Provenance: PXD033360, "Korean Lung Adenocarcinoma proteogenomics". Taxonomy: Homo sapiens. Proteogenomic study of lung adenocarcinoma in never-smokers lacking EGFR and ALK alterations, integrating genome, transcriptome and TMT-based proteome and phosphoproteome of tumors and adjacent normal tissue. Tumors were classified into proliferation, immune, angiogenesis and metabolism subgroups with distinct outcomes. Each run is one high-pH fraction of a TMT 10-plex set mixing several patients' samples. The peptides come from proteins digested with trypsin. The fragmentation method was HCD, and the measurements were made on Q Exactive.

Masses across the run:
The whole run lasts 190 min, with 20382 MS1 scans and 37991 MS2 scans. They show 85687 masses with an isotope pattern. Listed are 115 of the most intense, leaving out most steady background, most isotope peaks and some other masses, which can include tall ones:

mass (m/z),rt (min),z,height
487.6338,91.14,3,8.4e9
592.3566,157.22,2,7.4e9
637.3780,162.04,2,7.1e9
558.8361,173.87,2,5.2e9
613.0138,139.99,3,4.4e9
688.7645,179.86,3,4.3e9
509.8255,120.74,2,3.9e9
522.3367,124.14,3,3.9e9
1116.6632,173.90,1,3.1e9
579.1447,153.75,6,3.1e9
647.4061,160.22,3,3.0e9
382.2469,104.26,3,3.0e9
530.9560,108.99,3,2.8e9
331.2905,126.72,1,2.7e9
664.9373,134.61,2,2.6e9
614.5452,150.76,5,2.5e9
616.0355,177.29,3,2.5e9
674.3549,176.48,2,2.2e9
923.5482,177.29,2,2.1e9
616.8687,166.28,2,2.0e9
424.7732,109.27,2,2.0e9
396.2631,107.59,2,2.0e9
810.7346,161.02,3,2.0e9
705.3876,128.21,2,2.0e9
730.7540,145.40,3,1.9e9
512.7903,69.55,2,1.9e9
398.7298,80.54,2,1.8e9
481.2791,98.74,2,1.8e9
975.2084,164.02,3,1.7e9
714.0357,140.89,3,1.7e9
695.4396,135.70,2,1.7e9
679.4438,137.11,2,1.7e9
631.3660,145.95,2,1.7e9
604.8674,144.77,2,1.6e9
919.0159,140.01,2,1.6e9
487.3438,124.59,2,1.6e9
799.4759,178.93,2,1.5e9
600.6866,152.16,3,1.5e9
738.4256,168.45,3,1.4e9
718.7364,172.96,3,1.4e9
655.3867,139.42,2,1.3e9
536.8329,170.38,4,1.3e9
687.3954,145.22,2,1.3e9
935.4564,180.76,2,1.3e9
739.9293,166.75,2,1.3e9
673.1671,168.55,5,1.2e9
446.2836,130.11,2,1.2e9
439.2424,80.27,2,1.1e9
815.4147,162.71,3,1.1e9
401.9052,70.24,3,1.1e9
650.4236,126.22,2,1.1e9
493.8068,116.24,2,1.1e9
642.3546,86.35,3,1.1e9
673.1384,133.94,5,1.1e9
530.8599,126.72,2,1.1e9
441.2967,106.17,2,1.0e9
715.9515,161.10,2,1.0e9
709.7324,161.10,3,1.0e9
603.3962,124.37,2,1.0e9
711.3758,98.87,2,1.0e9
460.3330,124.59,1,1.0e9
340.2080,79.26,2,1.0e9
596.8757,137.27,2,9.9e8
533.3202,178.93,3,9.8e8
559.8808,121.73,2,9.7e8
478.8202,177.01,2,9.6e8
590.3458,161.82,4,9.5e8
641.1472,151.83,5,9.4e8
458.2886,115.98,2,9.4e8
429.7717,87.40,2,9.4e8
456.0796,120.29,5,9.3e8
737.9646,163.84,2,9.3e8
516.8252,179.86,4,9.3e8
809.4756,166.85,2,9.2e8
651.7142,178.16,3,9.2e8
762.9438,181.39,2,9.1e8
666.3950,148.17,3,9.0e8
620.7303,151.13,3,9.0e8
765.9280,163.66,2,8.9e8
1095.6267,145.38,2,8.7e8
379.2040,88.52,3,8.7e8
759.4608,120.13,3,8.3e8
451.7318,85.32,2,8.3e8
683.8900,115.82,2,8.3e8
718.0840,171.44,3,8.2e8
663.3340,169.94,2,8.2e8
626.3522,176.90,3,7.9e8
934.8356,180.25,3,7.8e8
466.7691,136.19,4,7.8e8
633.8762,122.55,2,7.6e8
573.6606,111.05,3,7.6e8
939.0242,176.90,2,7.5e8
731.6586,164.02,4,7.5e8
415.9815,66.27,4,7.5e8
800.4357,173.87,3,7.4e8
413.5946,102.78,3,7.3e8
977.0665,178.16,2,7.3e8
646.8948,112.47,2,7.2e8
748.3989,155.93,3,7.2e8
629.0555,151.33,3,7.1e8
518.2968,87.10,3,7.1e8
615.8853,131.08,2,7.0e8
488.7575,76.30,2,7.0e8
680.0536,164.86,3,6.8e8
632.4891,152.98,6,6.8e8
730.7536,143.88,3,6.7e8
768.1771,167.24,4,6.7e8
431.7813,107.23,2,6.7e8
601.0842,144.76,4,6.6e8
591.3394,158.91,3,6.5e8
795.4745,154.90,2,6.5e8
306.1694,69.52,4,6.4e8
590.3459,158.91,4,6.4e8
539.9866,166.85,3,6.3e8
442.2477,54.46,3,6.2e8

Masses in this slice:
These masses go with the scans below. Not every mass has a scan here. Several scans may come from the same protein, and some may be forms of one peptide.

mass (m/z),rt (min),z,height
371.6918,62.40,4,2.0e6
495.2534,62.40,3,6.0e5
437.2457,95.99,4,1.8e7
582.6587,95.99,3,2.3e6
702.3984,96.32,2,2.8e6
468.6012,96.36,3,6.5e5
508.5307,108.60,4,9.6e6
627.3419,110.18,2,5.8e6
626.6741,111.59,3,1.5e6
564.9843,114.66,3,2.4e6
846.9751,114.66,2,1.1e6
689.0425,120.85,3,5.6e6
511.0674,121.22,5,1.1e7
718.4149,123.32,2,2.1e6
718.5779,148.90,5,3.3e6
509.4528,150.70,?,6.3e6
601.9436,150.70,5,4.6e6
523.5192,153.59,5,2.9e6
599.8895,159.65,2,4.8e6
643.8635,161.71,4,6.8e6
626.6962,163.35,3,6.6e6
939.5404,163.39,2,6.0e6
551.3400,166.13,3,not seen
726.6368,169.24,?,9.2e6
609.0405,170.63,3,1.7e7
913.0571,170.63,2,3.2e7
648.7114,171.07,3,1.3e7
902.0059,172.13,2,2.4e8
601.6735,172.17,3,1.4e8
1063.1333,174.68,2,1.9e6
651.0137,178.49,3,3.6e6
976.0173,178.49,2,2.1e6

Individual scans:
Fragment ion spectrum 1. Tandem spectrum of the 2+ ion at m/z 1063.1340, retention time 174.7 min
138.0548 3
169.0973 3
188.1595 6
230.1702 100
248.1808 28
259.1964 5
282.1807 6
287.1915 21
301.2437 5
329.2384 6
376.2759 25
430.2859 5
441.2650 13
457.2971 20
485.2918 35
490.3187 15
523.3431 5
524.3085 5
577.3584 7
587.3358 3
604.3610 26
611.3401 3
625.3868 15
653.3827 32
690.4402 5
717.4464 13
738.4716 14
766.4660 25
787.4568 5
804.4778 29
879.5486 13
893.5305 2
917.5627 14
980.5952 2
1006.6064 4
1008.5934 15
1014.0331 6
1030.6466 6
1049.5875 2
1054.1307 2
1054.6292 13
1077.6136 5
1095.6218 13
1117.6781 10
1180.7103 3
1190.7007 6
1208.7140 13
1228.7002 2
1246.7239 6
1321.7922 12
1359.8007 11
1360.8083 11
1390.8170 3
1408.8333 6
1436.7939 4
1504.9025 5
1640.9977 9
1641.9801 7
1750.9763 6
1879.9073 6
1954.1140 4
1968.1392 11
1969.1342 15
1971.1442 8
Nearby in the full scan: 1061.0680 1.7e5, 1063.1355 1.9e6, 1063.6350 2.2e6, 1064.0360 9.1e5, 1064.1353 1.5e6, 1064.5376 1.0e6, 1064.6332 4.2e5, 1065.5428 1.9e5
Best candidate: [TMT6plex]-GPTPAILESLISINNK[TMT6plex] (prob. 0.99)
From: Serine/threonine-protein kinase mTOR (MTOR, P42345)
Fragment ions:
mz,ion
169.0973,internal-PA
230.1702,cleaved tag
259.1964,a1
282.1807,internal-PAI
287.1915,b1
376.2759,y1
457.2971,a3
485.2918,b3
490.3187,y2
524.3085,internal-PAILE
587.3358,y3-NH3
604.3610,y3
611.3401,internal-PAILES
625.3868,a5
653.3827,b5
717.4464,y4
738.4716,a6
766.4660,b6
787.4568,y5-NH3
804.4778,y5
879.5486,b7
917.5627,y6
980.5952,a8
1008.5934,b8
1030.6466,y7
1054.1307,precursor-H2O^2
1054.6292,precursor-NH3^2
1077.6136,b9-H2O
1095.6218,b9
1117.6781,y8
1180.7103,a10
1190.7007,b10-H2O
1208.7140,b10
1228.7002,y9-H2O
1246.7239,y9
1321.7922,b11
1359.8007,y10
1360.8083,y10 iso1
1390.8170,b12-H2O
1408.8333,b12

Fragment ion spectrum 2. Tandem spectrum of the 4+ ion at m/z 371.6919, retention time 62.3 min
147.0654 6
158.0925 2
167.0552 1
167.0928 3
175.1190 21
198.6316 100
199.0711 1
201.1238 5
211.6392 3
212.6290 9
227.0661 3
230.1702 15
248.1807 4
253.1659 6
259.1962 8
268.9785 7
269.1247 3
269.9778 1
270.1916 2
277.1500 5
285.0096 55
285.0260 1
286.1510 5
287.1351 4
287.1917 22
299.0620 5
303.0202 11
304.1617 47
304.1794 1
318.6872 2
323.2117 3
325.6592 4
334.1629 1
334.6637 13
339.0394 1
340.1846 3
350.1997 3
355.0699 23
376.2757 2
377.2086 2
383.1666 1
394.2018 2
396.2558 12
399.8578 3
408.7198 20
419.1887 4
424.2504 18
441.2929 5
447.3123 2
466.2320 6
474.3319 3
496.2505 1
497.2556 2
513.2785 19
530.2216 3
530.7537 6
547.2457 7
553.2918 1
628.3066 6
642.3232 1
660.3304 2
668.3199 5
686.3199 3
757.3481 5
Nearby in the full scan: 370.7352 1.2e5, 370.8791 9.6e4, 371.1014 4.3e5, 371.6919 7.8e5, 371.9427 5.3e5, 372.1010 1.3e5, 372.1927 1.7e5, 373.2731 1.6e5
Best candidate: [TMT6plex]-GHEDLRQDER (prob. 0.99)
From: Serine/threonine-protein kinase mTOR (MTOR, P42345)
Fragment ions:
mz,ion
158.0925,y1-NH3
175.1190,y1
212.6290,b2^2
230.1702,cleaved tag
259.1962,a1
270.1916,internal-LR
277.1500,b3^2
286.1510,y2-H2O
287.1351,y2-NH3
287.1917,b1
304.1617,y2
325.6592,b4-H2O^2
334.6637,b4^2
394.2018,b8^3
396.2558,a2
399.8578,y9^3
408.7198,y6^2
419.1887,y3
424.2504,b2
466.2320,y7^2
513.2785,internal-DLRQ
530.2216,y4-NH3
530.7537,y8^2
547.2457,y4
553.2918,b3
668.3199,b4
686.3199,y5-NH3

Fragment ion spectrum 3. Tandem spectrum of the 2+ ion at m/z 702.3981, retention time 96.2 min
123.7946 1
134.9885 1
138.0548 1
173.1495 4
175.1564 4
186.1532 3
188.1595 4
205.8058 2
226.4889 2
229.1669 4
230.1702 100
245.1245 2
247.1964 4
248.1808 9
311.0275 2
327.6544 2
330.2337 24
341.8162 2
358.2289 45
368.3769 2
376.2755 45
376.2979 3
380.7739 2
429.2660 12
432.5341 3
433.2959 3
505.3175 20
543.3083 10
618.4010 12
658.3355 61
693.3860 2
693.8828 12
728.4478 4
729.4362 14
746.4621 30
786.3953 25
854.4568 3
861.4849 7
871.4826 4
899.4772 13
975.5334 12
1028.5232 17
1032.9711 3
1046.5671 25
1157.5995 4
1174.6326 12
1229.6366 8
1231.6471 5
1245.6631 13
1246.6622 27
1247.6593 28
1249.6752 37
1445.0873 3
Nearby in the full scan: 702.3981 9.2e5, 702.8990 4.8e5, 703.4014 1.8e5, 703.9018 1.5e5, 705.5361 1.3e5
Best candidate: [TMT6plex]-QANDQLEK[TMT6plex] (prob. 0.99)
From: Rab GTPase-binding effector protein 1 (RABEP1, Q15276)
Fragment ions:
mz,ion
230.1702,cleaved tag
330.2337,a1
358.2289,b1
376.2755,y1
429.2660,b2
505.3175,y2
543.3083,b3
618.4010,y3
658.3355,b4
693.3860,precursor-H2O^2
693.8828,precursor-NH3^2
728.4478,y4-H2O
729.4362,y4-NH3
746.4621,y4
786.3953,b5
861.4849,y5
871.4826,a6
899.4772,b6
975.5334,y6
1028.5232,b7
1046.5671,y7

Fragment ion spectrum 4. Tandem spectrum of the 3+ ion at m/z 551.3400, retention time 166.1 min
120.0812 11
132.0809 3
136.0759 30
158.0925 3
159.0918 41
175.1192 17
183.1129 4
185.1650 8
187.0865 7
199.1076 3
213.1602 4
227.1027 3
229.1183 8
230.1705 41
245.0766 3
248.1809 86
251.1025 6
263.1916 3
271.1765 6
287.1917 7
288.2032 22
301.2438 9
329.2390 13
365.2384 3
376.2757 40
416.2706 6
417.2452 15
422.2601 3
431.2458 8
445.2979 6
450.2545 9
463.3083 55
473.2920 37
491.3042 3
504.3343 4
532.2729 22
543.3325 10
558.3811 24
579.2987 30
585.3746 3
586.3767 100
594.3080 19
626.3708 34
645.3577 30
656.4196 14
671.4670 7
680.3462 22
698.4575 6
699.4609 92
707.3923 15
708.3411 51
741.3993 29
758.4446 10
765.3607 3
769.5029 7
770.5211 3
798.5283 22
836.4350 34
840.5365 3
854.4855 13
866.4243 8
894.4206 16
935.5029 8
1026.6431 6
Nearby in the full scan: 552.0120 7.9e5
Best candidate: [TMT6plex]-VSGLLVLDYSK[TMT6plex] (prob. 0.99)
From: Carbamoyl-phosphate synthase [ammonia], mitochondrial (CPS1, P31327)
Fragment ions:
mz,ion
136.0759,Y immonium
185.1650,internal-LV-CO
213.1602,internal-LV
229.1183,internal-LD
230.1705,cleaved tag
251.1025,internal-YS
301.2438,a1
329.2390,b1
376.2757,y1
416.2706,b2
445.2979,a3
463.3083,y2
473.2920,b3
558.3811,a4
586.3767,b4
626.3708,y3
671.4670,a5
699.4609,b5
741.3993,y4
798.5283,b6
854.4855,y5
1026.6431,b8

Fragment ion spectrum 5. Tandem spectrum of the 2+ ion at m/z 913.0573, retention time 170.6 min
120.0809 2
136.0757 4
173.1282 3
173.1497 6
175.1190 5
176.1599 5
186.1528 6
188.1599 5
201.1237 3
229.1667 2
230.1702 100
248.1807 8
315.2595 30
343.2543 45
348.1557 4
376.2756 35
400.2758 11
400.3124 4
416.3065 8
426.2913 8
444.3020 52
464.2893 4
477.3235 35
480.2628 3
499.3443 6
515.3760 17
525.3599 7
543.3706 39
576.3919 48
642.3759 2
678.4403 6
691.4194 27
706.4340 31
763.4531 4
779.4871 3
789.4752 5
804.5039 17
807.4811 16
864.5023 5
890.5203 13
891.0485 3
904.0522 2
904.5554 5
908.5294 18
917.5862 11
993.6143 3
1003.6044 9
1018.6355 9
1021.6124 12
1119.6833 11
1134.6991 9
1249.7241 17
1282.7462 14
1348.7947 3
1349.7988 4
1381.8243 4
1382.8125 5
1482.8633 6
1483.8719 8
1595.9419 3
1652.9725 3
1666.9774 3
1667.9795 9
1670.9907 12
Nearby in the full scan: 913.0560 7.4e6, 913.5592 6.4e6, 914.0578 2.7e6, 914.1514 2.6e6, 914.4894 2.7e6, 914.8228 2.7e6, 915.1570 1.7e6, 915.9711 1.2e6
Best candidate: [TMT6plex]-LTVYTTLIDVTK[TMT6plex] (prob. 0.99)
From: Acid ceramidase (ASAH1, Q13510)
Fragment ions:
mz,ion
136.0757,Y immonium
173.1282,internal-TV-CO
201.1237,internal-TV
230.1702,cleaved tag
315.2595,a1
343.2543,b1
376.2756,y1
416.3065,a2
426.2913,b2-H2O
444.3020,b2
477.3235,y2
515.3760,a3
525.3599,b3-H2O
543.3706,b3
576.3919,y3
678.4403,a4
691.4194,y4
706.4340,b4
779.4871,a5
789.4752,b5-H2O
804.5039,y5
807.4811,b5
890.5203,b6-H2O
904.0522,precursor-H2O^2
904.5554,precursor-H2O^2 iso1
908.5294,b6
917.5862,y6
993.6143,a7
1003.6044,b7-H2O
1018.6355,y7
1021.6124,b7
1119.6833,y8
1134.6991,b8
1249.7241,b9
1282.7462,y9
1348.7947,b10
1349.7988,b10 iso1
1381.8243,y10
1482.8633,y11
1483.8719,y11 iso1

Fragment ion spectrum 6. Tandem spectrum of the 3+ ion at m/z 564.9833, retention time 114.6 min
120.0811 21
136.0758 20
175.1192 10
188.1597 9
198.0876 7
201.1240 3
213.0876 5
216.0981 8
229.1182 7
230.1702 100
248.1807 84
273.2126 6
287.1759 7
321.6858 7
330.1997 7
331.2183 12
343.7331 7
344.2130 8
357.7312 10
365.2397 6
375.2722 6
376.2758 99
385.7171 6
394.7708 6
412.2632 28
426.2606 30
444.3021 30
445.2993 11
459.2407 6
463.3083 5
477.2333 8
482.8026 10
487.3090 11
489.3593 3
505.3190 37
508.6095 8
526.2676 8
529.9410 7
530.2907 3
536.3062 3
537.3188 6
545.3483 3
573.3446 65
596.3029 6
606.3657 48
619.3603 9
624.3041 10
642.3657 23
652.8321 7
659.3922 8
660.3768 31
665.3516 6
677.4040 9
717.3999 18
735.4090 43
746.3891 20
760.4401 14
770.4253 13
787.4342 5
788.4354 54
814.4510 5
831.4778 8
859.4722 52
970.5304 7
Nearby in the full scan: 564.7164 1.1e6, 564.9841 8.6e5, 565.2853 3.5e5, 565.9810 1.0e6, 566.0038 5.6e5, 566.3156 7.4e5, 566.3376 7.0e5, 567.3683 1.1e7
Best candidate: [TMT6plex]-TLESQAVETEK[TMT6plex] (prob. 0.99)
From: Notchless protein homolog 1 (NLE1, Q9NVX2)
Fragment ions:
mz,ion
198.0876,internal-SQ-H2O
201.1240,internal-VE-CO
216.0981,internal-SQ
229.1182,internal-VE
230.1702,cleaved tag
331.2183,b1
376.2758,y1
444.3021,b2
487.3090,y2-H2O
505.3190,y2
545.3483,a3
573.3446,b3
606.3657,y3
642.3657,b4-H2O
660.3768,b4
717.3999,y4-H2O
735.4090,y4
760.4401,a5
770.4253,b5-H2O
788.4354,b5
831.4778,a6
859.4722,b6

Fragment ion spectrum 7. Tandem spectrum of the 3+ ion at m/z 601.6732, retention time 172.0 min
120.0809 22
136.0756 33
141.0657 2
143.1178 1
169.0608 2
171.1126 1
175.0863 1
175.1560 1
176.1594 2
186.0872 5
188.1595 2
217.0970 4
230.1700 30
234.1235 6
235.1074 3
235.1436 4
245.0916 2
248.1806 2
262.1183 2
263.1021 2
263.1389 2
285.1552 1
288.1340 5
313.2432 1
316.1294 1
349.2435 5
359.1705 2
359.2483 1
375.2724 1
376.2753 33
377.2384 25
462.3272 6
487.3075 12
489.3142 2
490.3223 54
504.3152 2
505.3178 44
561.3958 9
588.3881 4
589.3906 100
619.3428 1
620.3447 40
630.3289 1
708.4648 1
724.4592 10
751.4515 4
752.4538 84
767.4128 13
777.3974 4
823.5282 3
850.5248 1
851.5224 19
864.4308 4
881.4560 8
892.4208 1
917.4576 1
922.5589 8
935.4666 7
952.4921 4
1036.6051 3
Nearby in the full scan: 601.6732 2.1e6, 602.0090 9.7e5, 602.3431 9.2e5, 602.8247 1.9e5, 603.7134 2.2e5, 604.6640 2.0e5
Best candidate: [TMT6plex]-FLVYVANFDEK[TMT6plex] (prob. 0.99)
From: Rab GDP dissociation inhibitor beta (GDI2, P50395)
Fragment ions:
mz,ion
120.0809,F immonium
136.0756,Y immonium
143.1178,internal-VA-CO
171.1126,internal-VA
186.0872,internal-AN
230.1700,cleaved tag
234.1235,internal-NF-CO
235.1074,internal-FD-CO
235.1436,internal-VY-CO
262.1183,internal-NF
263.1021,internal-FD
263.1389,internal-VY
285.1552,internal-VAN
349.2435,a1
359.2483,y1-NH3
376.2753,y1
377.2384,b1
462.3272,a2
487.3075,y2-H2O
490.3223,b2
505.3178,y2
561.3958,a3
589.3906,b3
620.3447,y3
724.4592,a4
752.4538,b4
767.4128,y4
823.5282,a5
851.5224,b5
864.4308,y5-NH3
881.4560,y5
922.5589,b6
935.4666,y6-NH3
952.4921,y6
1036.6051,b7

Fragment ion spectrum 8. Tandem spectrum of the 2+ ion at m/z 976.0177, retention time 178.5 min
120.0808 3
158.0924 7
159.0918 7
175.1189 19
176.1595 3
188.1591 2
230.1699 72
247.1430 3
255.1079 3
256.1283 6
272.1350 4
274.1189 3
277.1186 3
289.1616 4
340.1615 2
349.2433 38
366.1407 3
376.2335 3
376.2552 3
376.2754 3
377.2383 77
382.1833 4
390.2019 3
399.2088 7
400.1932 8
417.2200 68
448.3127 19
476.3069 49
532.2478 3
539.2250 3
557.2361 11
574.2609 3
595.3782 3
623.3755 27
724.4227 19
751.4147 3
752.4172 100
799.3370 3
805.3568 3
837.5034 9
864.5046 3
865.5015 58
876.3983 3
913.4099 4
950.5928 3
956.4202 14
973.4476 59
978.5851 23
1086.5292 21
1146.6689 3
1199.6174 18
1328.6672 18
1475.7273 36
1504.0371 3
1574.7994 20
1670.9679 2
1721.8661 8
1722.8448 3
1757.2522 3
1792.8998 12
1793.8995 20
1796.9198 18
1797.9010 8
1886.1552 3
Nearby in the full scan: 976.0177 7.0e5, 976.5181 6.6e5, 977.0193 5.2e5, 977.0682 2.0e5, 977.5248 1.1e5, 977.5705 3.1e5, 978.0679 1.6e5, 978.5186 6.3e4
Best candidate: [TMT6plex]-FVFEIIPASWDQNR (prob. 0.99)
From: Rho GTPase-activating protein 25 (ARHGAP25, P42331)
Fragment ions:
mz,ion
120.0808,F immonium
158.0924,y1-NH3
159.0918,W immonium
175.1189,y1
230.1699,cleaved tag
247.1430,internal-VF
256.1283,internal-PAS
272.1350,y2-NH3
274.1189,internal-SW
277.1186,internal-FE
289.1616,y2
349.2433,a1
377.2383,b1
390.2019,internal-FEI
399.2088,y3-H2O
400.1932,y3-NH3
417.2200,y3
448.3127,a2
476.3069,b2
532.2478,y4
557.2361,internal-PASWD
595.3782,a3
623.3755,b3
724.4227,a4
752.4172,b4
805.3568,y6
837.5034,a5
865.5015,b5
876.3983,y7
950.5928,a6
956.4202,y8-NH3
973.4476,y8
978.5851,b6
1086.5292,y9
1146.6689,b8
1199.6174,y10
1328.6672,y11
1475.7273,y12
1574.7994,y13

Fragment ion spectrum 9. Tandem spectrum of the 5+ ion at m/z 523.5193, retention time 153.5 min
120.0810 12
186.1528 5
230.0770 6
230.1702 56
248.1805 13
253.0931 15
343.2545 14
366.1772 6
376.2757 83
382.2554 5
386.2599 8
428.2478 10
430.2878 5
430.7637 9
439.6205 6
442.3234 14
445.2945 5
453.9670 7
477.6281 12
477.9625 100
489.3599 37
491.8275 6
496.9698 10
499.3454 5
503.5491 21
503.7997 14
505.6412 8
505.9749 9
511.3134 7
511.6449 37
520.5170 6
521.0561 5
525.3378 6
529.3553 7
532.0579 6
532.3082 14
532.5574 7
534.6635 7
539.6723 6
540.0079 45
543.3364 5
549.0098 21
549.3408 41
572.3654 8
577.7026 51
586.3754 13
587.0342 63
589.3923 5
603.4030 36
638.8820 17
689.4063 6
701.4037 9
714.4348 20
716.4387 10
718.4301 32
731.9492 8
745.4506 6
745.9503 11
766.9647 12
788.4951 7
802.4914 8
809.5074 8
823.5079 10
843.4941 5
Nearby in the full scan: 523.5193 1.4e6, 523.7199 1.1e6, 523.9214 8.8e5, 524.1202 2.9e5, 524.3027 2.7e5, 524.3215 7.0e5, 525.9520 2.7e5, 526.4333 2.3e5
Best candidate: [TMT6plex]-LVFRDVK[TMT6plex]DTILHDNLK[TMT6plex] (prob. 0.99)
From: Guanine nucleotide-binding protein subunit alpha-13 (GNA13, Q14344)
Fragment ions:
mz,ion
120.0810,F immonium
230.0770,internal-DN
230.1702,cleaved tag
253.0931,internal-HD
343.2545,b1
366.1772,internal-LHD
376.2757,y1
428.2478,y5^2
430.7637,b5^2
439.6205,b7^3
442.3234,b2
477.9625,b8^3
489.3599,y2
511.6449,b9^3
549.3408,b10^3
586.3754,y3-NH3
587.0342,b11^3
589.3923,b3
603.4030,y3
701.4037,y4-NH3
716.4387,b8^2
718.4301,y4
766.9647,b9^2
823.5079,b10^2
843.4941,b5-NH3

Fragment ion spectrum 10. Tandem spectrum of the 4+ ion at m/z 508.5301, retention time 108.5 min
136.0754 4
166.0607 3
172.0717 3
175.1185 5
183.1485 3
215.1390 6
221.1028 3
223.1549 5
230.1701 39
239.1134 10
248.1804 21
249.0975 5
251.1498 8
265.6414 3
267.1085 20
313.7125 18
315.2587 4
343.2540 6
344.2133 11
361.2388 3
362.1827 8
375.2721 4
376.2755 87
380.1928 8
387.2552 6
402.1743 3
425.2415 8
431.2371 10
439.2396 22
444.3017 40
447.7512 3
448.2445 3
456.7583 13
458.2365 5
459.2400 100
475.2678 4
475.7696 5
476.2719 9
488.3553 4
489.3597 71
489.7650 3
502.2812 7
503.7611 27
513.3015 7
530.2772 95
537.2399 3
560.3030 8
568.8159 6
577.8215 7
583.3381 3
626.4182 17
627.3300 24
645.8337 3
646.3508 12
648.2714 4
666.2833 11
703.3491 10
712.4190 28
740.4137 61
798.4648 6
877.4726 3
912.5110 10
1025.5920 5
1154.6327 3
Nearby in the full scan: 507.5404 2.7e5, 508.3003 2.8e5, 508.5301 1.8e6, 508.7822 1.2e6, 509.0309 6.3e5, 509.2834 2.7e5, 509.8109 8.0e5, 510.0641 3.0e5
Best candidate: [TMT6plex]-NDAPLHEINGDHLK[TMT6plex] (prob. 0.99)
From: Glypican-4 (GPC4, O75487)
Fragment ions:
mz,ion
172.0717,internal-NG
223.1549,internal-LH-CO
230.1701,cleaved tag
239.1134,internal-HE-CO
249.0975,internal-HE-H2O
251.1498,internal-LH
267.1085,internal-HE
313.7125,y3^2
344.2133,b1
362.1827,internal-LHE-H2O
376.2755,y1
380.1928,internal-LHE
431.2371,y9^3
439.2396,b6^2
447.7512,y6-H2O^2
448.2445,y6-NH3^2
456.7583,y6^2
459.2400,b2
489.3597,y2
502.2812,a3
503.7611,b7^2
513.3015,y7^2
530.2772,b3
560.3030,b8^2
568.8159,y8-H2O^2
577.8215,y8^2
626.4182,y3
627.3300,b4
645.8337,b10^2
646.3508,y9^2
703.3491,b11^2
712.4190,a5
740.4137,b5
798.4648,y5
877.4726,b6
912.5110,y6
1025.5920,y7
1154.6327,y8

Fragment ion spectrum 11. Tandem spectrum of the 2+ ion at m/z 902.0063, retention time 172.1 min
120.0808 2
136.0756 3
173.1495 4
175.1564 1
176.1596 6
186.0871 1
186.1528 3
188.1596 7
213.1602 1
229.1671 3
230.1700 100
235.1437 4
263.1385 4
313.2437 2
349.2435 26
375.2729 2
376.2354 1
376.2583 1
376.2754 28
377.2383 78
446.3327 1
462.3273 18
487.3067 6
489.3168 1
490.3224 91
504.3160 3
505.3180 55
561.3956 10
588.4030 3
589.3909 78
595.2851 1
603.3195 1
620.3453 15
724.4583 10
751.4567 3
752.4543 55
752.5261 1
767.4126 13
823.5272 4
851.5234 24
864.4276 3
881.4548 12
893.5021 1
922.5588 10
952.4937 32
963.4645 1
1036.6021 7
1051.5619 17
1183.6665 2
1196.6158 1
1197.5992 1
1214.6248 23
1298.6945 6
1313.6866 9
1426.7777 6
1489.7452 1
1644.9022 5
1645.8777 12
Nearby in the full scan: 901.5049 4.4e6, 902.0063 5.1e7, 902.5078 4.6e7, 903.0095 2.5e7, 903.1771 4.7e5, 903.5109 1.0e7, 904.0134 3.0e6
The same neutral mass as scan 7, in a different charge state and at about the same time. Shared peaks include scan 7's b6, b7, y1, y2, y3, y4, y5 and y6.
Best candidate: [TMT6plex]-FLVYVANFDEK[TMT6plex] (prob. 0.99)
From: Rab GDP dissociation inhibitor beta (GDI2, P50395)
Fragment ions:
mz,ion
120.0808,F immonium
136.0756,Y immonium
186.0871,internal-AN
213.1602,internal-LV
230.1700,cleaved tag
235.1437,internal-VY-CO
263.1385,internal-VY
349.2435,a1
376.2754,y1
377.2383,b1
462.3273,a2
487.3067,y2-H2O
490.3224,b2
505.3180,y2
561.3956,a3
589.3909,b3
603.3195,y3-NH3
620.3453,y3
724.4583,a4
752.4543,b4
767.4126,y4
823.5272,a5
851.5234,b5
864.4276,y5-NH3
881.4548,y5
893.5021,precursor-NH3^2
922.5588,b6
952.4937,y6
1036.6021,b7
1051.5619,y7
1183.6665,b8
1196.6158,y8-H2O
1197.5992,y8-NH3
1214.6248,y8
1298.6945,b9
1313.6866,y9
1426.7777,y10

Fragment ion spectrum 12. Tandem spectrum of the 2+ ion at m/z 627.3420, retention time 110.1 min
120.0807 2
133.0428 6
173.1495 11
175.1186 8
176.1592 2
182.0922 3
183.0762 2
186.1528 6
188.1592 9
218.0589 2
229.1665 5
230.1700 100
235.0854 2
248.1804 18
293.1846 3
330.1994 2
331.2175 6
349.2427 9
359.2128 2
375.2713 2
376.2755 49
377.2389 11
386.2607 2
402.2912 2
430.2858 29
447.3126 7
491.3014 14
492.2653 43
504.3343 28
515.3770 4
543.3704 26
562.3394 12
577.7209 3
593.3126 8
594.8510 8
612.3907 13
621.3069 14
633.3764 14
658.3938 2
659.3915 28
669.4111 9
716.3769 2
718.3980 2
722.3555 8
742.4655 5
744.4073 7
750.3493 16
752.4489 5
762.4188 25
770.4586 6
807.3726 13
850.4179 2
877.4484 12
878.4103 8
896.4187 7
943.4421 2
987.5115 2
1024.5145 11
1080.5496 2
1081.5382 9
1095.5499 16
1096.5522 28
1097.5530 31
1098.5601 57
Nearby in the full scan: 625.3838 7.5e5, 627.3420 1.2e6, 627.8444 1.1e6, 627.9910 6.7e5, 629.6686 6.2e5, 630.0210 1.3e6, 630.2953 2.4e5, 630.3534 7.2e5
Best candidate: [TMT6plex]-FDEEGAK[TMT6plex] (prob. 0.99)
From: Phosphoglycerate kinase 1 (PGK1, P00558) (or a close relative)
Fragment ions:
mz,ion
120.0807,F immonium
230.1700,cleaved tag
349.2427,a1
376.2755,y1
377.2389,b1
430.2858,y2-NH3
447.3126,y2
492.2653,b2
504.3343,y3
593.3126,a3
621.3069,b3
633.3764,y4
722.3555,a4
744.4073,y5-H2O
750.3493,b4
762.4188,y5
807.3726,b5
850.4179,a6
877.4484,y6
878.4103,b6

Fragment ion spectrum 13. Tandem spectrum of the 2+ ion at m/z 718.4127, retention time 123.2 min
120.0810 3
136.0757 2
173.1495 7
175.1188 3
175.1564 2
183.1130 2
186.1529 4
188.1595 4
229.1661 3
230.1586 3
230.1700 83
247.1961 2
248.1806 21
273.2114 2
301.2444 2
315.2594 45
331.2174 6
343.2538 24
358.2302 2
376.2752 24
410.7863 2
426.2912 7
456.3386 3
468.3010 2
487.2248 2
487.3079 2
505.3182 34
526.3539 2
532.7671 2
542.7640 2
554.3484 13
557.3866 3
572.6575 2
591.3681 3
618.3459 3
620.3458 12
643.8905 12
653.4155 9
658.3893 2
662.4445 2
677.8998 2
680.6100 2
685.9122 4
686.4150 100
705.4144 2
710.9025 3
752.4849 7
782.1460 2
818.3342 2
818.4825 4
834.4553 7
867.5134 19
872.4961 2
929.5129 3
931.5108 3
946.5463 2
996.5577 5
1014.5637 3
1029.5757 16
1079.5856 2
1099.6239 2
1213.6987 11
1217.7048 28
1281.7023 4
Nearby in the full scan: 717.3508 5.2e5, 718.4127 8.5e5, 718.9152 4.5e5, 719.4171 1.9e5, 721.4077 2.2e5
Best candidate: [TMT6plex]-IM[Oxidation]QVVDEK[TMT6plex] (prob. 0.99)
From: Acid ceramidase (ASAH1, Q13510)
Fragment ions:
mz,ion
230.1700,cleaved tag
315.2594,a1
343.2538,b1
376.2752,y1
426.2912,b2-CH4SO
487.3079,y2-H2O
505.3182,y2
554.3484,b3-CH4SO
618.3459,b3
620.3458,y3
653.4155,b4-CH4SO
686.4150,precursor-CH4SO^2
752.4849,b5-CH4SO
818.4825,y5
867.5134,b6-CH4SO
929.5129,y6-NH3
931.5108,b6
946.5463,y6
996.5577,b7-CH4SO
1029.5757,y7-CH4SO

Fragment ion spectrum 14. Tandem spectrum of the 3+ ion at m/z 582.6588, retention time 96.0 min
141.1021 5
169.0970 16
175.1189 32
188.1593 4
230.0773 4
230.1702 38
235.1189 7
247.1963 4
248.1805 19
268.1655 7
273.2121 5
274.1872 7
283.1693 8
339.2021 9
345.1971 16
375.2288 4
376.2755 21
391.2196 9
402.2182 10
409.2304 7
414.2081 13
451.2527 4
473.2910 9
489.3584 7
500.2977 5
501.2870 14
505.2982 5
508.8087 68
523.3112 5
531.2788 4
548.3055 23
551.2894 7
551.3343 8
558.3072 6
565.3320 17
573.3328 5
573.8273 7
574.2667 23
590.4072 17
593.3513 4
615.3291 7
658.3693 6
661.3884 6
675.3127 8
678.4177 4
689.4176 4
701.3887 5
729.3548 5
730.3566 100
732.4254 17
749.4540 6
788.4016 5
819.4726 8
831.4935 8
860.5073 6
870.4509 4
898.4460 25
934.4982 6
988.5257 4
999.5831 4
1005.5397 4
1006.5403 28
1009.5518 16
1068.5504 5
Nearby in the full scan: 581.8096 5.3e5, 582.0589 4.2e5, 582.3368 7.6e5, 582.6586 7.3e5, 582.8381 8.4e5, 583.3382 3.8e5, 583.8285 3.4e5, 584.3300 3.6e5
Best candidate: [TMT6plex]-DGVGGDPAVALPHRR (prob. 0.99)
From: Protein ERGIC-53 (LMAN1, P49257)
Fragment ions:
mz,ion
141.1021,internal-PA-CO
169.0970,internal-PA
175.1189,y1
230.0773,internal-GGD
230.1702,cleaved tag
235.1189,internal-PH
268.1655,internal-PAV
283.1693,y4^2
339.2021,internal-PAVA
345.1971,b1
375.2288,y6^2
391.2196,internal-PHR
402.2182,b2
451.2527,y3-NH3
473.2910,a3
500.2977,y9-NH3^2
501.2870,b3
508.8087,y9^2
548.3055,y4-NH3
558.3072,b4
565.3320,y4
615.3291,b5
661.3884,y5-NH3
678.4177,y5
701.3887,y14^2
730.3566,b6
732.4254,y6-NH3
749.4540,y6
831.4935,y7-NH3
870.4509,a8
898.4460,b8
999.5831,y9-NH3
1068.5504,b10

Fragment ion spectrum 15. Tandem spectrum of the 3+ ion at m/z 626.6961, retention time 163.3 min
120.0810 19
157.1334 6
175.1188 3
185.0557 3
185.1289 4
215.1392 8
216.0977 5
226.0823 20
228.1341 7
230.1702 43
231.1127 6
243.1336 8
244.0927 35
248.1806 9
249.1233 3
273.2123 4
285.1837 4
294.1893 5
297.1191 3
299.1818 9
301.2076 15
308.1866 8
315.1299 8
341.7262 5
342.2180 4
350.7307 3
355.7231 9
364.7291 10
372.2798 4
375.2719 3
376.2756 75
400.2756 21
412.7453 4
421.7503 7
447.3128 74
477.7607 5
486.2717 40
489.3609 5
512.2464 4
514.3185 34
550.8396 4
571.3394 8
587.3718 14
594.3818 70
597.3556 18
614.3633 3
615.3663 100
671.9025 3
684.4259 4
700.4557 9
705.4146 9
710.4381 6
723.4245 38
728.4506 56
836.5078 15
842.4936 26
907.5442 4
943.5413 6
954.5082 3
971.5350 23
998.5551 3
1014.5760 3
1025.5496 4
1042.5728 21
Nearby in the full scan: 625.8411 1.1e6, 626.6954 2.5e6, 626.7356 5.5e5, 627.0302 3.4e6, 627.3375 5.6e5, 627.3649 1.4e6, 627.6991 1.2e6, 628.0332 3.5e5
Best candidate: [TMT6plex]-AVNTLNEALEFAK[TMT6plex] (prob. 0.99)
From: Carbamoyl-phosphate synthase [ammonia], mitochondrial (CPS1, P31327)
Fragment ions:
mz,ion
120.0810,F immonium
157.1334,internal-AL-CO
185.1289,internal-AL
215.1392,internal-TL
216.0977,internal-NT
226.0823,internal-NE-H2O
228.1341,internal-LN
230.1702,cleaved tag
243.1336,internal-LE
244.0927,internal-NE
273.2123,a1
297.1191,internal-NEA-H2O
301.2076,b1
315.1299,internal-NEA
372.2798,a2
376.2756,y1
400.2756,b2
447.3128,y2
514.3185,b3
587.3718,a4
594.3818,y3
597.3556,b4-H2O
615.3663,b4
700.4557,a5
705.4146,y4-H2O
710.4381,b5-H2O
723.4245,y4
728.4506,b5
836.5078,y5
842.4936,b6
907.5442,y6
943.5413,a7
954.5082,b7-NH3
971.5350,b7
1014.5760,a8
1025.5496,b8-NH3
1042.5728,b8

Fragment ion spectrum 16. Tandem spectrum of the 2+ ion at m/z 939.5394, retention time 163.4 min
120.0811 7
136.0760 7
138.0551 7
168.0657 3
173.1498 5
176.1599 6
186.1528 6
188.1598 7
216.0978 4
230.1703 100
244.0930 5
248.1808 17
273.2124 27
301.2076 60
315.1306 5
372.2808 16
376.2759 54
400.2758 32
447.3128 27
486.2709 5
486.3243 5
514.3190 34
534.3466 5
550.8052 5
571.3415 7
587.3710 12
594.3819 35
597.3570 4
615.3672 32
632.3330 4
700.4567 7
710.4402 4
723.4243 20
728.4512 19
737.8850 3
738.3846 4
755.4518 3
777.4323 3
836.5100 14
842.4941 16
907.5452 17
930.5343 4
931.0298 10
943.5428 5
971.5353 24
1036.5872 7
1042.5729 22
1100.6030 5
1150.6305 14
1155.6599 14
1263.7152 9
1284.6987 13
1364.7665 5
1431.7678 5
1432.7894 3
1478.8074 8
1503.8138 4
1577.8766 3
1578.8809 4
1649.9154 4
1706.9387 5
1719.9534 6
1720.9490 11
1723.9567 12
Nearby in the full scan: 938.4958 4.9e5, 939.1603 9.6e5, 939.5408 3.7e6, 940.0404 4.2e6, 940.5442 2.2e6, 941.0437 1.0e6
Same neutral mass as scan 15, at another charge and at about the same time. The peaks in common include that scan's b7, b8, y1, y2, y3, y4, y5 and y6.
Best candidate: [TMT6plex]-AVNTLNEALEFAK[TMT6plex] (prob. 0.99)
From: Carbamoyl-phosphate synthase [ammonia], mitochondrial (CPS1, P31327)
Fragment ions:
mz,ion
120.0811,F immonium
216.0978,internal-NT
230.1703,cleaved tag
244.0930,internal-NE
273.2124,a1
301.2076,b1
315.1306,internal-NEA
372.2808,a2
376.2759,y1
400.2758,b2
447.3128,y2
486.3243,a3
514.3190,b3
587.3710,a4
594.3819,y3
597.3570,b4-H2O
615.3672,b4
700.4567,a5
710.4402,b5-H2O
723.4243,y4
728.4512,b5
836.5100,y5
842.4941,b6
907.5452,y6
930.5343,precursor-H2O^2
931.0298,precursor-NH3^2
943.5428,a7
971.5353,b7
1036.5872,y7
1042.5729,b8
1150.6305,y8
1155.6599,b9
1263.7152,y9
1284.6987,b10
1364.7665,y10
1431.7678,b11
1478.8074,y11
1577.8766,y12
1578.8809,y12 iso1

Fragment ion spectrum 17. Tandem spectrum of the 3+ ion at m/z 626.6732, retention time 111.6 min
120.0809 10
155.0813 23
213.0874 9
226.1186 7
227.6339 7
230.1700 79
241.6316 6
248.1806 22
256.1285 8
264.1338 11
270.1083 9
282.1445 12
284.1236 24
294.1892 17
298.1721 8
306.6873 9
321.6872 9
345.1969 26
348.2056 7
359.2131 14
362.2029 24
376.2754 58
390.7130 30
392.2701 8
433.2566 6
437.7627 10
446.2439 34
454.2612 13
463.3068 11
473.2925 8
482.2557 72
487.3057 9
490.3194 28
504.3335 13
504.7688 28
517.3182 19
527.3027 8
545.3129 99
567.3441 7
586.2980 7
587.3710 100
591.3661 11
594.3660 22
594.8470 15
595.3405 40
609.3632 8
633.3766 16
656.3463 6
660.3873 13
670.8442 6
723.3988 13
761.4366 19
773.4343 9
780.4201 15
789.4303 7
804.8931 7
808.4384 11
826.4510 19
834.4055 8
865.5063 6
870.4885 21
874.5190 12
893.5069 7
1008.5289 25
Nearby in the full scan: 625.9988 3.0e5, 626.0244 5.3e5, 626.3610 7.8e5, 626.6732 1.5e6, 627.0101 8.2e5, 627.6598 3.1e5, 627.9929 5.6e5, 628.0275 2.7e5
Best candidate: [TMT6plex]-DHLQGLDPGEPNK[TMT6plex] (prob. 0.99)
From: G patch domain-containing protein 8 (GPATCH8, Q9UKJ3)
Fragment ions:
mz,ion
155.0813,internal-PG
213.0874,internal-DP
230.1700,cleaved tag
241.6316,b2^2
270.1083,internal-DPG
284.1236,internal-PGE
294.1892,y3^2
298.1721,b3^2
345.1969,b1
362.2029,b4^2
376.2754,y1
390.7130,b5^2
454.2612,a2
473.2925,y2-NH3
482.2557,b2
490.3194,y2
504.7688,b7^2
567.3441,a3
587.3710,y3
595.3405,b3
723.3988,b4
773.4343,y5
780.4201,b5
865.5063,a6
870.4885,y6
893.5069,b6
1008.5289,b7

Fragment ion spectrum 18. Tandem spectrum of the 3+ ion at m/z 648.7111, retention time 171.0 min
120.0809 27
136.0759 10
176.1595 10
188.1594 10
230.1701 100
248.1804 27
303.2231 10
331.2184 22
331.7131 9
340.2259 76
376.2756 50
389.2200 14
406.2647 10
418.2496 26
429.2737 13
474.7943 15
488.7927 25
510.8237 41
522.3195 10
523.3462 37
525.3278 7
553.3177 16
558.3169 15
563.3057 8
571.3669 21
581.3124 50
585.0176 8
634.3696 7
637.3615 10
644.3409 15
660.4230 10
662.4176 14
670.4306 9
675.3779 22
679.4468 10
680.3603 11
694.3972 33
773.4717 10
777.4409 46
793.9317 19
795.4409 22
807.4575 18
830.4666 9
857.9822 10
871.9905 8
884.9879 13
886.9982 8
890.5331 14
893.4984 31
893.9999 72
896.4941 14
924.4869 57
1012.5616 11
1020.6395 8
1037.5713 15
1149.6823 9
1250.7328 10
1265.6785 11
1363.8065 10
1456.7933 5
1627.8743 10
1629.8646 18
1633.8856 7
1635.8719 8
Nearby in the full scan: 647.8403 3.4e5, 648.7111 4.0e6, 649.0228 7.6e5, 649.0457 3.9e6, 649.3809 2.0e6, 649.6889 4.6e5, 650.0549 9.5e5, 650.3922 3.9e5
Best candidate: [TMT6plex]-TSYLTELIDRFK[TMT6plex] (prob. 0.99)
From: Serine/threonine-protein kinase 26 (STK26, Q9P289)
Fragment ions:
mz,ion
120.0809,F immonium
136.0759,Y immonium
230.1701,cleaved tag
303.2231,a1
331.2184,b1
331.7131,y3-NH3^2
340.2259,y3^2
376.2756,y1
418.2496,b2
510.8237,y6^2
523.3462,y2
553.3177,a3
563.3057,b3-H2O
581.3124,b3
662.4176,y3-NH3
679.4468,y3
694.3972,b4
777.4409,b5-H2O
795.4409,b5
807.4575,y11^2
890.5331,y5-NH3
896.4941,a6
924.4869,b6
1020.6395,y6
1037.5713,b7
1149.6823,y7
1250.7328,y8
1265.6785,b9
1363.8065,y9

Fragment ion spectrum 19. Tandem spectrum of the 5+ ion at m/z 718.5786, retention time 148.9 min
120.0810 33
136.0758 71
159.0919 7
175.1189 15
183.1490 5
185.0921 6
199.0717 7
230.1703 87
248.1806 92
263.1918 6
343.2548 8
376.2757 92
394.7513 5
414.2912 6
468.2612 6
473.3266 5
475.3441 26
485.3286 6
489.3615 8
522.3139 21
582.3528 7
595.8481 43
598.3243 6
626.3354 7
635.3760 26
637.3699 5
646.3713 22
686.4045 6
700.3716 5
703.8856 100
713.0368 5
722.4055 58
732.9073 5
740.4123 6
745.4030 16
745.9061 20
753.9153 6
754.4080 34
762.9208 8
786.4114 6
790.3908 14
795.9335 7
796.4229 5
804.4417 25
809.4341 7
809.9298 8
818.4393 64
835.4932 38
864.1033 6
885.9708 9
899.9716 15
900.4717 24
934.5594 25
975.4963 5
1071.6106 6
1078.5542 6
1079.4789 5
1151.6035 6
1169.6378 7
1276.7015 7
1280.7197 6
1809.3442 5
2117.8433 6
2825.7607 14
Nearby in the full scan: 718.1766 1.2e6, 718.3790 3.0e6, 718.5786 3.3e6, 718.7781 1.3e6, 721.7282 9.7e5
Best candidate: [TMT6plex]-LAAFRPSAFTDTQYLQDTM[Oxidation]NHVLSC[Carbamidomethyl]VK[TMT6plex] with an M+1 precursor (prob. 0.80)
From: Serine/threonine-protein kinase mTOR (MTOR, P42345), if the peptide is right
Fragment ions:
mz,ion
120.0810,F immonium
136.0758,Y immonium
185.0921,internal-PS
230.1703,cleaved tag
343.2548,b1
376.2757,y1
394.7513,b5^2
414.2912,b2
475.3441,y2
485.3286,b3
522.3139,b8^2
595.8481,b9^2
635.3760,y3
637.3699,b10-H2O^2
646.3713,b10^2
703.8856,b11^2
722.4055,y4
745.4030,b12-H2O^2
745.9061,b12-H2O^2 iso1
754.4080,b12^2
809.4341,b13-H2O^2
809.9298,b13-NH3^2
818.4393,b13^2
835.4932,y5
899.9716,b14^2
900.4717,b14^2 iso1
934.5594,y6
1071.6106,y7

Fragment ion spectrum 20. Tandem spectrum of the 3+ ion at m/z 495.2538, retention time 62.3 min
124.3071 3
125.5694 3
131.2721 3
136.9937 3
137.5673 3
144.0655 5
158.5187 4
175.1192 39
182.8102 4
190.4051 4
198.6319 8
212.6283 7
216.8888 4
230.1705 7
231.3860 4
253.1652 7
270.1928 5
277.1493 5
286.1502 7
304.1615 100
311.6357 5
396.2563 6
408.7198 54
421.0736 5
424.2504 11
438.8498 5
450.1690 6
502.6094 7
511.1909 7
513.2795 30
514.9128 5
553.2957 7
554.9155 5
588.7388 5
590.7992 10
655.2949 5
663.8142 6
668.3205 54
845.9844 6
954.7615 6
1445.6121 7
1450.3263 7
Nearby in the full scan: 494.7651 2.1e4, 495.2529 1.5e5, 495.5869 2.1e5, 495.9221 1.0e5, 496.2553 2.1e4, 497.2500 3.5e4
Same neutral mass as scan 2, in a different charge state and at about the same time. Recurring here: scan 2's b2, b2^2, b3, b3^2, b4, y1, y2 and y6^2.
Best candidate: [TMT6plex]-GHEDLRQDER (prob. 0.95)
From: Serine/threonine-protein kinase mTOR (MTOR, P42345)
Fragment ions:
mz,ion
175.1192,y1
212.6283,b2^2
230.1705,cleaved tag
270.1928,internal-LR
277.1493,b3^2
286.1502,y2-H2O
304.1615,y2
396.2563,a2
408.7198,y6^2
424.2504,b2
513.2795,internal-DLRQ
553.2957,b3
590.7992,b8^2
668.3205,b4

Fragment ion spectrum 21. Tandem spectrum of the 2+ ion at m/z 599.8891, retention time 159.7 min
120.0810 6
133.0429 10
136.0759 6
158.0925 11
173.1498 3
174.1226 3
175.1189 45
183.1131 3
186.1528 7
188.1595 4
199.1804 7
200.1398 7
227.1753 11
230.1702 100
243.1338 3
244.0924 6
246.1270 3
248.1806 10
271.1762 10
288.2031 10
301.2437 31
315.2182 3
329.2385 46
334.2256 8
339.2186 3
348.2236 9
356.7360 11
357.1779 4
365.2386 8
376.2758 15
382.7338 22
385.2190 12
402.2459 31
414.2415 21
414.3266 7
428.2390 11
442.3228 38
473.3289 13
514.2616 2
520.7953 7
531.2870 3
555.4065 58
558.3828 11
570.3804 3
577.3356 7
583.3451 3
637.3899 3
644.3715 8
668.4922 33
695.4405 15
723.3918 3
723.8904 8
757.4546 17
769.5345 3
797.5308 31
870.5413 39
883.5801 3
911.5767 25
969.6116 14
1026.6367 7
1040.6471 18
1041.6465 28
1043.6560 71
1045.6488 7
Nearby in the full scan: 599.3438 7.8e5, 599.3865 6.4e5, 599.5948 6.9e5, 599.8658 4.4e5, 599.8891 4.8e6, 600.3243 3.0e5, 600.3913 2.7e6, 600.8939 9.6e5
Best candidate: [TMT6plex]-VILLENLR (prob. 0.99)
From: Phosphoglycerate kinase 1 (PGK1, P00558) (or a close relative)
Fragment ions:
mz,ion
158.0925,y1-NH3
175.1189,y1
199.1804,internal-IL-CO
227.1753,internal-IL
230.1702,cleaved tag
243.1338,internal-LE
244.0924,internal-EN
271.1762,y2-NH3
288.2031,y2
301.2437,a1
329.2385,b1
357.1779,internal-LEN
385.2190,y3-NH3
402.2459,y3
414.3266,a2
442.3228,b2
514.2616,y4-NH3
531.2870,y4
555.4065,b3
644.3715,y5
668.4922,b4
757.4546,y6
769.5345,a5
797.5308,b5
870.5413,y7
883.5801,a6
911.5767,b6

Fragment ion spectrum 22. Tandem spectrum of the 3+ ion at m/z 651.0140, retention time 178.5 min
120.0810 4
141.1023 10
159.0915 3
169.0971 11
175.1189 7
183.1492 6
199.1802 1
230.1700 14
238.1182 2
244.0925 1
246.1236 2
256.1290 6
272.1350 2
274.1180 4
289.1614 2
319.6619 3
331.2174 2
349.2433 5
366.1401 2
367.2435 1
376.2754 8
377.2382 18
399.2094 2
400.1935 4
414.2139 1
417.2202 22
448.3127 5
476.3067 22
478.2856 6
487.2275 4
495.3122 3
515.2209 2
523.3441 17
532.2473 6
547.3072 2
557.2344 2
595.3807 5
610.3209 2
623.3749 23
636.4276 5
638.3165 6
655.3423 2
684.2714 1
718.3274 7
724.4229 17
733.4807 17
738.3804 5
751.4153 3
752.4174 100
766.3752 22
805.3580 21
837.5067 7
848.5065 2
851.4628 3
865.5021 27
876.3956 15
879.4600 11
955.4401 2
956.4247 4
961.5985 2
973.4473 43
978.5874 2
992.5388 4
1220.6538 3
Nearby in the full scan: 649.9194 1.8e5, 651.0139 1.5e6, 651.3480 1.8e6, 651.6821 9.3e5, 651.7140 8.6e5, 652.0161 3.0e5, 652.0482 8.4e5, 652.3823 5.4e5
The same neutral mass as scan 8, at another charge and at about the same time. The peaks in common include scan 8's b6, y1, y2, y3, y4, y6, y7 and y8.
Best candidate: [TMT6plex]-FVFEIIPASWDQNR (prob. 0.99)
From: Rho GTPase-activating protein 25 (ARHGAP25, P42331)
Fragment ions:
mz,ion
120.0810,F immonium
141.1023,internal-PA-CO
159.0915,W immonium
169.0971,internal-PA
175.1189,y1
230.1700,cleaved tag
238.1182,internal-PAS-H2O
244.0925,internal-DQ
246.1236,internal-SW-CO
256.1290,internal-PAS
272.1350,y2-NH3
274.1180,internal-SW
289.1614,y2
349.2433,a1
377.2382,b1
399.2094,y3-H2O
400.1935,y3-NH3
417.2202,y3
448.3127,a2
476.3067,b2
487.2275,y8^2
515.2209,y4-NH3
532.2473,y4
557.2344,internal-PASWD
595.3807,a3
623.3749,b3
718.3274,y5
724.4229,a4
752.4174,b4
805.3580,y6
837.5067,a5
865.5021,b5
876.3956,y7
955.4401,y8-H2O
956.4247,y8-NH3
973.4473,y8
978.5874,b6
Probable co-eluting peptide: [TMT6plex]-TFC[Carbamidomethyl]QLILDPIFK[TMT6plex], 3+, precursor 651.71. Ions: y1 376.2754, b2 478.2856, y2 523.3441, y3 636.4276, b3 638.3165, y4 733.4807, b4 766.3752, y5 848.5065, b5 879.4600, b6 992.5388, b8 1220.6538

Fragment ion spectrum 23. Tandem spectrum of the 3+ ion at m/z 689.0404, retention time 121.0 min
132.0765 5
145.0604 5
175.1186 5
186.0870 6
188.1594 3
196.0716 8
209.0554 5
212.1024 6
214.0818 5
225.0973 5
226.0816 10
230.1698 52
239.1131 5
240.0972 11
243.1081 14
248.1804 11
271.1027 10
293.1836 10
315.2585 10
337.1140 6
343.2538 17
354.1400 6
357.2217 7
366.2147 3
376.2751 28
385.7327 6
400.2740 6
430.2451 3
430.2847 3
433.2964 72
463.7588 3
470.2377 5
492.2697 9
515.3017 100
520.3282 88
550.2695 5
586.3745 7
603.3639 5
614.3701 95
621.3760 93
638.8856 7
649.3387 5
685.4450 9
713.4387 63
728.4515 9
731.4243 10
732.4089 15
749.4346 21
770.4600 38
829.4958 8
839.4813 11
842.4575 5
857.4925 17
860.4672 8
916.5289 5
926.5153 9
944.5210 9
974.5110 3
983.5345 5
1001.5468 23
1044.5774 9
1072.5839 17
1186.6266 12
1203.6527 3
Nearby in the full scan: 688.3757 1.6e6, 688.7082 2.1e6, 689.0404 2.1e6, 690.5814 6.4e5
Best candidate: no confident match
Part of the spectrum fits: [TMT6plex]-IGDVVGSSGANQQTSGK[TMT6plex], 3+, precursor 688.37. Ions: y1 376.2751, b2 400.2740, y2 433.2964, b3 515.3017, y3 520.3282, b4 614.3701, y4 621.3760, b5 713.4387, y5 749.4346, b6 770.4600, b7 857.4925, b8 944.5210, b9 1001.5468, b10 1072.5839, b11 1186.6266

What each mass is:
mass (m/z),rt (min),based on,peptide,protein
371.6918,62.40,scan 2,[TMT6plex]-GHEDLRQDER,MTOR
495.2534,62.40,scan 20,[TMT6plex]-GHEDLRQDER,MTOR
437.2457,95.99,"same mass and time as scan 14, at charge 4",[TMT6plex]-DGVGGDPAVALPHRR,LMAN1
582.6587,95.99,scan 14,[TMT6plex]-DGVGGDPAVALPHRR,LMAN1
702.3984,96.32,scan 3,[TMT6plex]-QANDQLEK[TMT6plex],RABEP1
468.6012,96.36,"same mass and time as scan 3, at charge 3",[TMT6plex]-QANDQLEK[TMT6plex],RABEP1
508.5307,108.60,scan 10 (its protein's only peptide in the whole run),[TMT6plex]-NDAPLHEINGDHLK[TMT6plex],GPC4 (rests on one peptide)
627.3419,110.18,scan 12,[TMT6plex]-FDEEGAK[TMT6plex],PGK1 (or a close relative)
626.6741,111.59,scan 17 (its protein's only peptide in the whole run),[TMT6plex]-DHLQGLDPGEPNK[TMT6plex],GPATCH8 (rests on one peptide)
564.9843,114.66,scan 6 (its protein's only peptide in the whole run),[TMT6plex]-TLESQAVETEK[TMT6plex],NLE1 (rests on one peptide)
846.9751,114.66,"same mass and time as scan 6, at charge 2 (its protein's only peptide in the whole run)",[TMT6plex]-TLESQAVETEK[TMT6plex],NLE1 (rests on one peptide)
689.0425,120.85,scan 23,no label,-
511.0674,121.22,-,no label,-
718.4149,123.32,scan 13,[TMT6plex]-IM[Oxidation]QVVDEK[TMT6plex],ASAH1
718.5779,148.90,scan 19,[TMT6plex]-LAAFRPSAFTDTQYLQDTM[Oxidation]NHVLSC[Carbamidomethyl]VK[TMT6plex] with an M+1 precursor (uncertain),"MTOR, if the peptide is right"
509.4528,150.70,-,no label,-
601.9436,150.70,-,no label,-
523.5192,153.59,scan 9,[TMT6plex]-LVFRDVK[TMT6plex]DTILHDNLK[TMT6plex],GNA13
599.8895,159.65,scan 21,[TMT6plex]-VILLENLR,PGK1 (or a close relative)
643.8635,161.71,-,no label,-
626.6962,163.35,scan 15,[TMT6plex]-AVNTLNEALEFAK[TMT6plex],CPS1
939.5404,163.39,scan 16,[TMT6plex]-AVNTLNEALEFAK[TMT6plex],CPS1
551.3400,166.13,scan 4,[TMT6plex]-VSGLLVLDYSK[TMT6plex],CPS1
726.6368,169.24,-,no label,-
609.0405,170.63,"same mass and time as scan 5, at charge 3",[TMT6plex]-LTVYTTLIDVTK[TMT6plex],ASAH1
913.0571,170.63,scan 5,[TMT6plex]-LTVYTTLIDVTK[TMT6plex],ASAH1
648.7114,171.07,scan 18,[TMT6plex]-TSYLTELIDRFK[TMT6plex],STK26
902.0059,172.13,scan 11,[TMT6plex]-FLVYVANFDEK[TMT6plex],GDI2
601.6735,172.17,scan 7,[TMT6plex]-FLVYVANFDEK[TMT6plex],GDI2
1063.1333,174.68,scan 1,[TMT6plex]-GPTPAILESLISINNK[TMT6plex],MTOR
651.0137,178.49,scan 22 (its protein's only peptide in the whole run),[TMT6plex]-FVFEIIPASWDQNR,ARHGAP25 (rests on one peptide)
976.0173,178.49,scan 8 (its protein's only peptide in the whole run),[TMT6plex]-FVFEIIPASWDQNR,ARHGAP25 (rests on one peptide)

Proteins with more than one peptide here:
- Scans 1, 2 and 20: 2 peptides of Serine/threonine-protein kinase mTOR (MTOR, P42345). These scans cover residues 1407-1422 and 2188-2197 of its 2549 residues. Scan 19 may belong here too.
- Scans 4, 15 and 16: 2 peptides of Carbamoyl-phosphate synthase [ammonia], mitochondrial (CPS1, P31327). These scans cover residues 128-138 and 1108-1120 of its 1500 residues.
- Scans 5 and 13: 2 peptides of Acid ceramidase (ASAH1, Q13510). These scans cover residues 93-100 and 367-378 of its 395 residues.
- Scans 12 and 21: 2 peptides of Phosphoglycerate kinase 1 (PGK1, P00558). These scans cover residues 116-123 and 258-264 of its 417 residues. Each could also come from a close relative.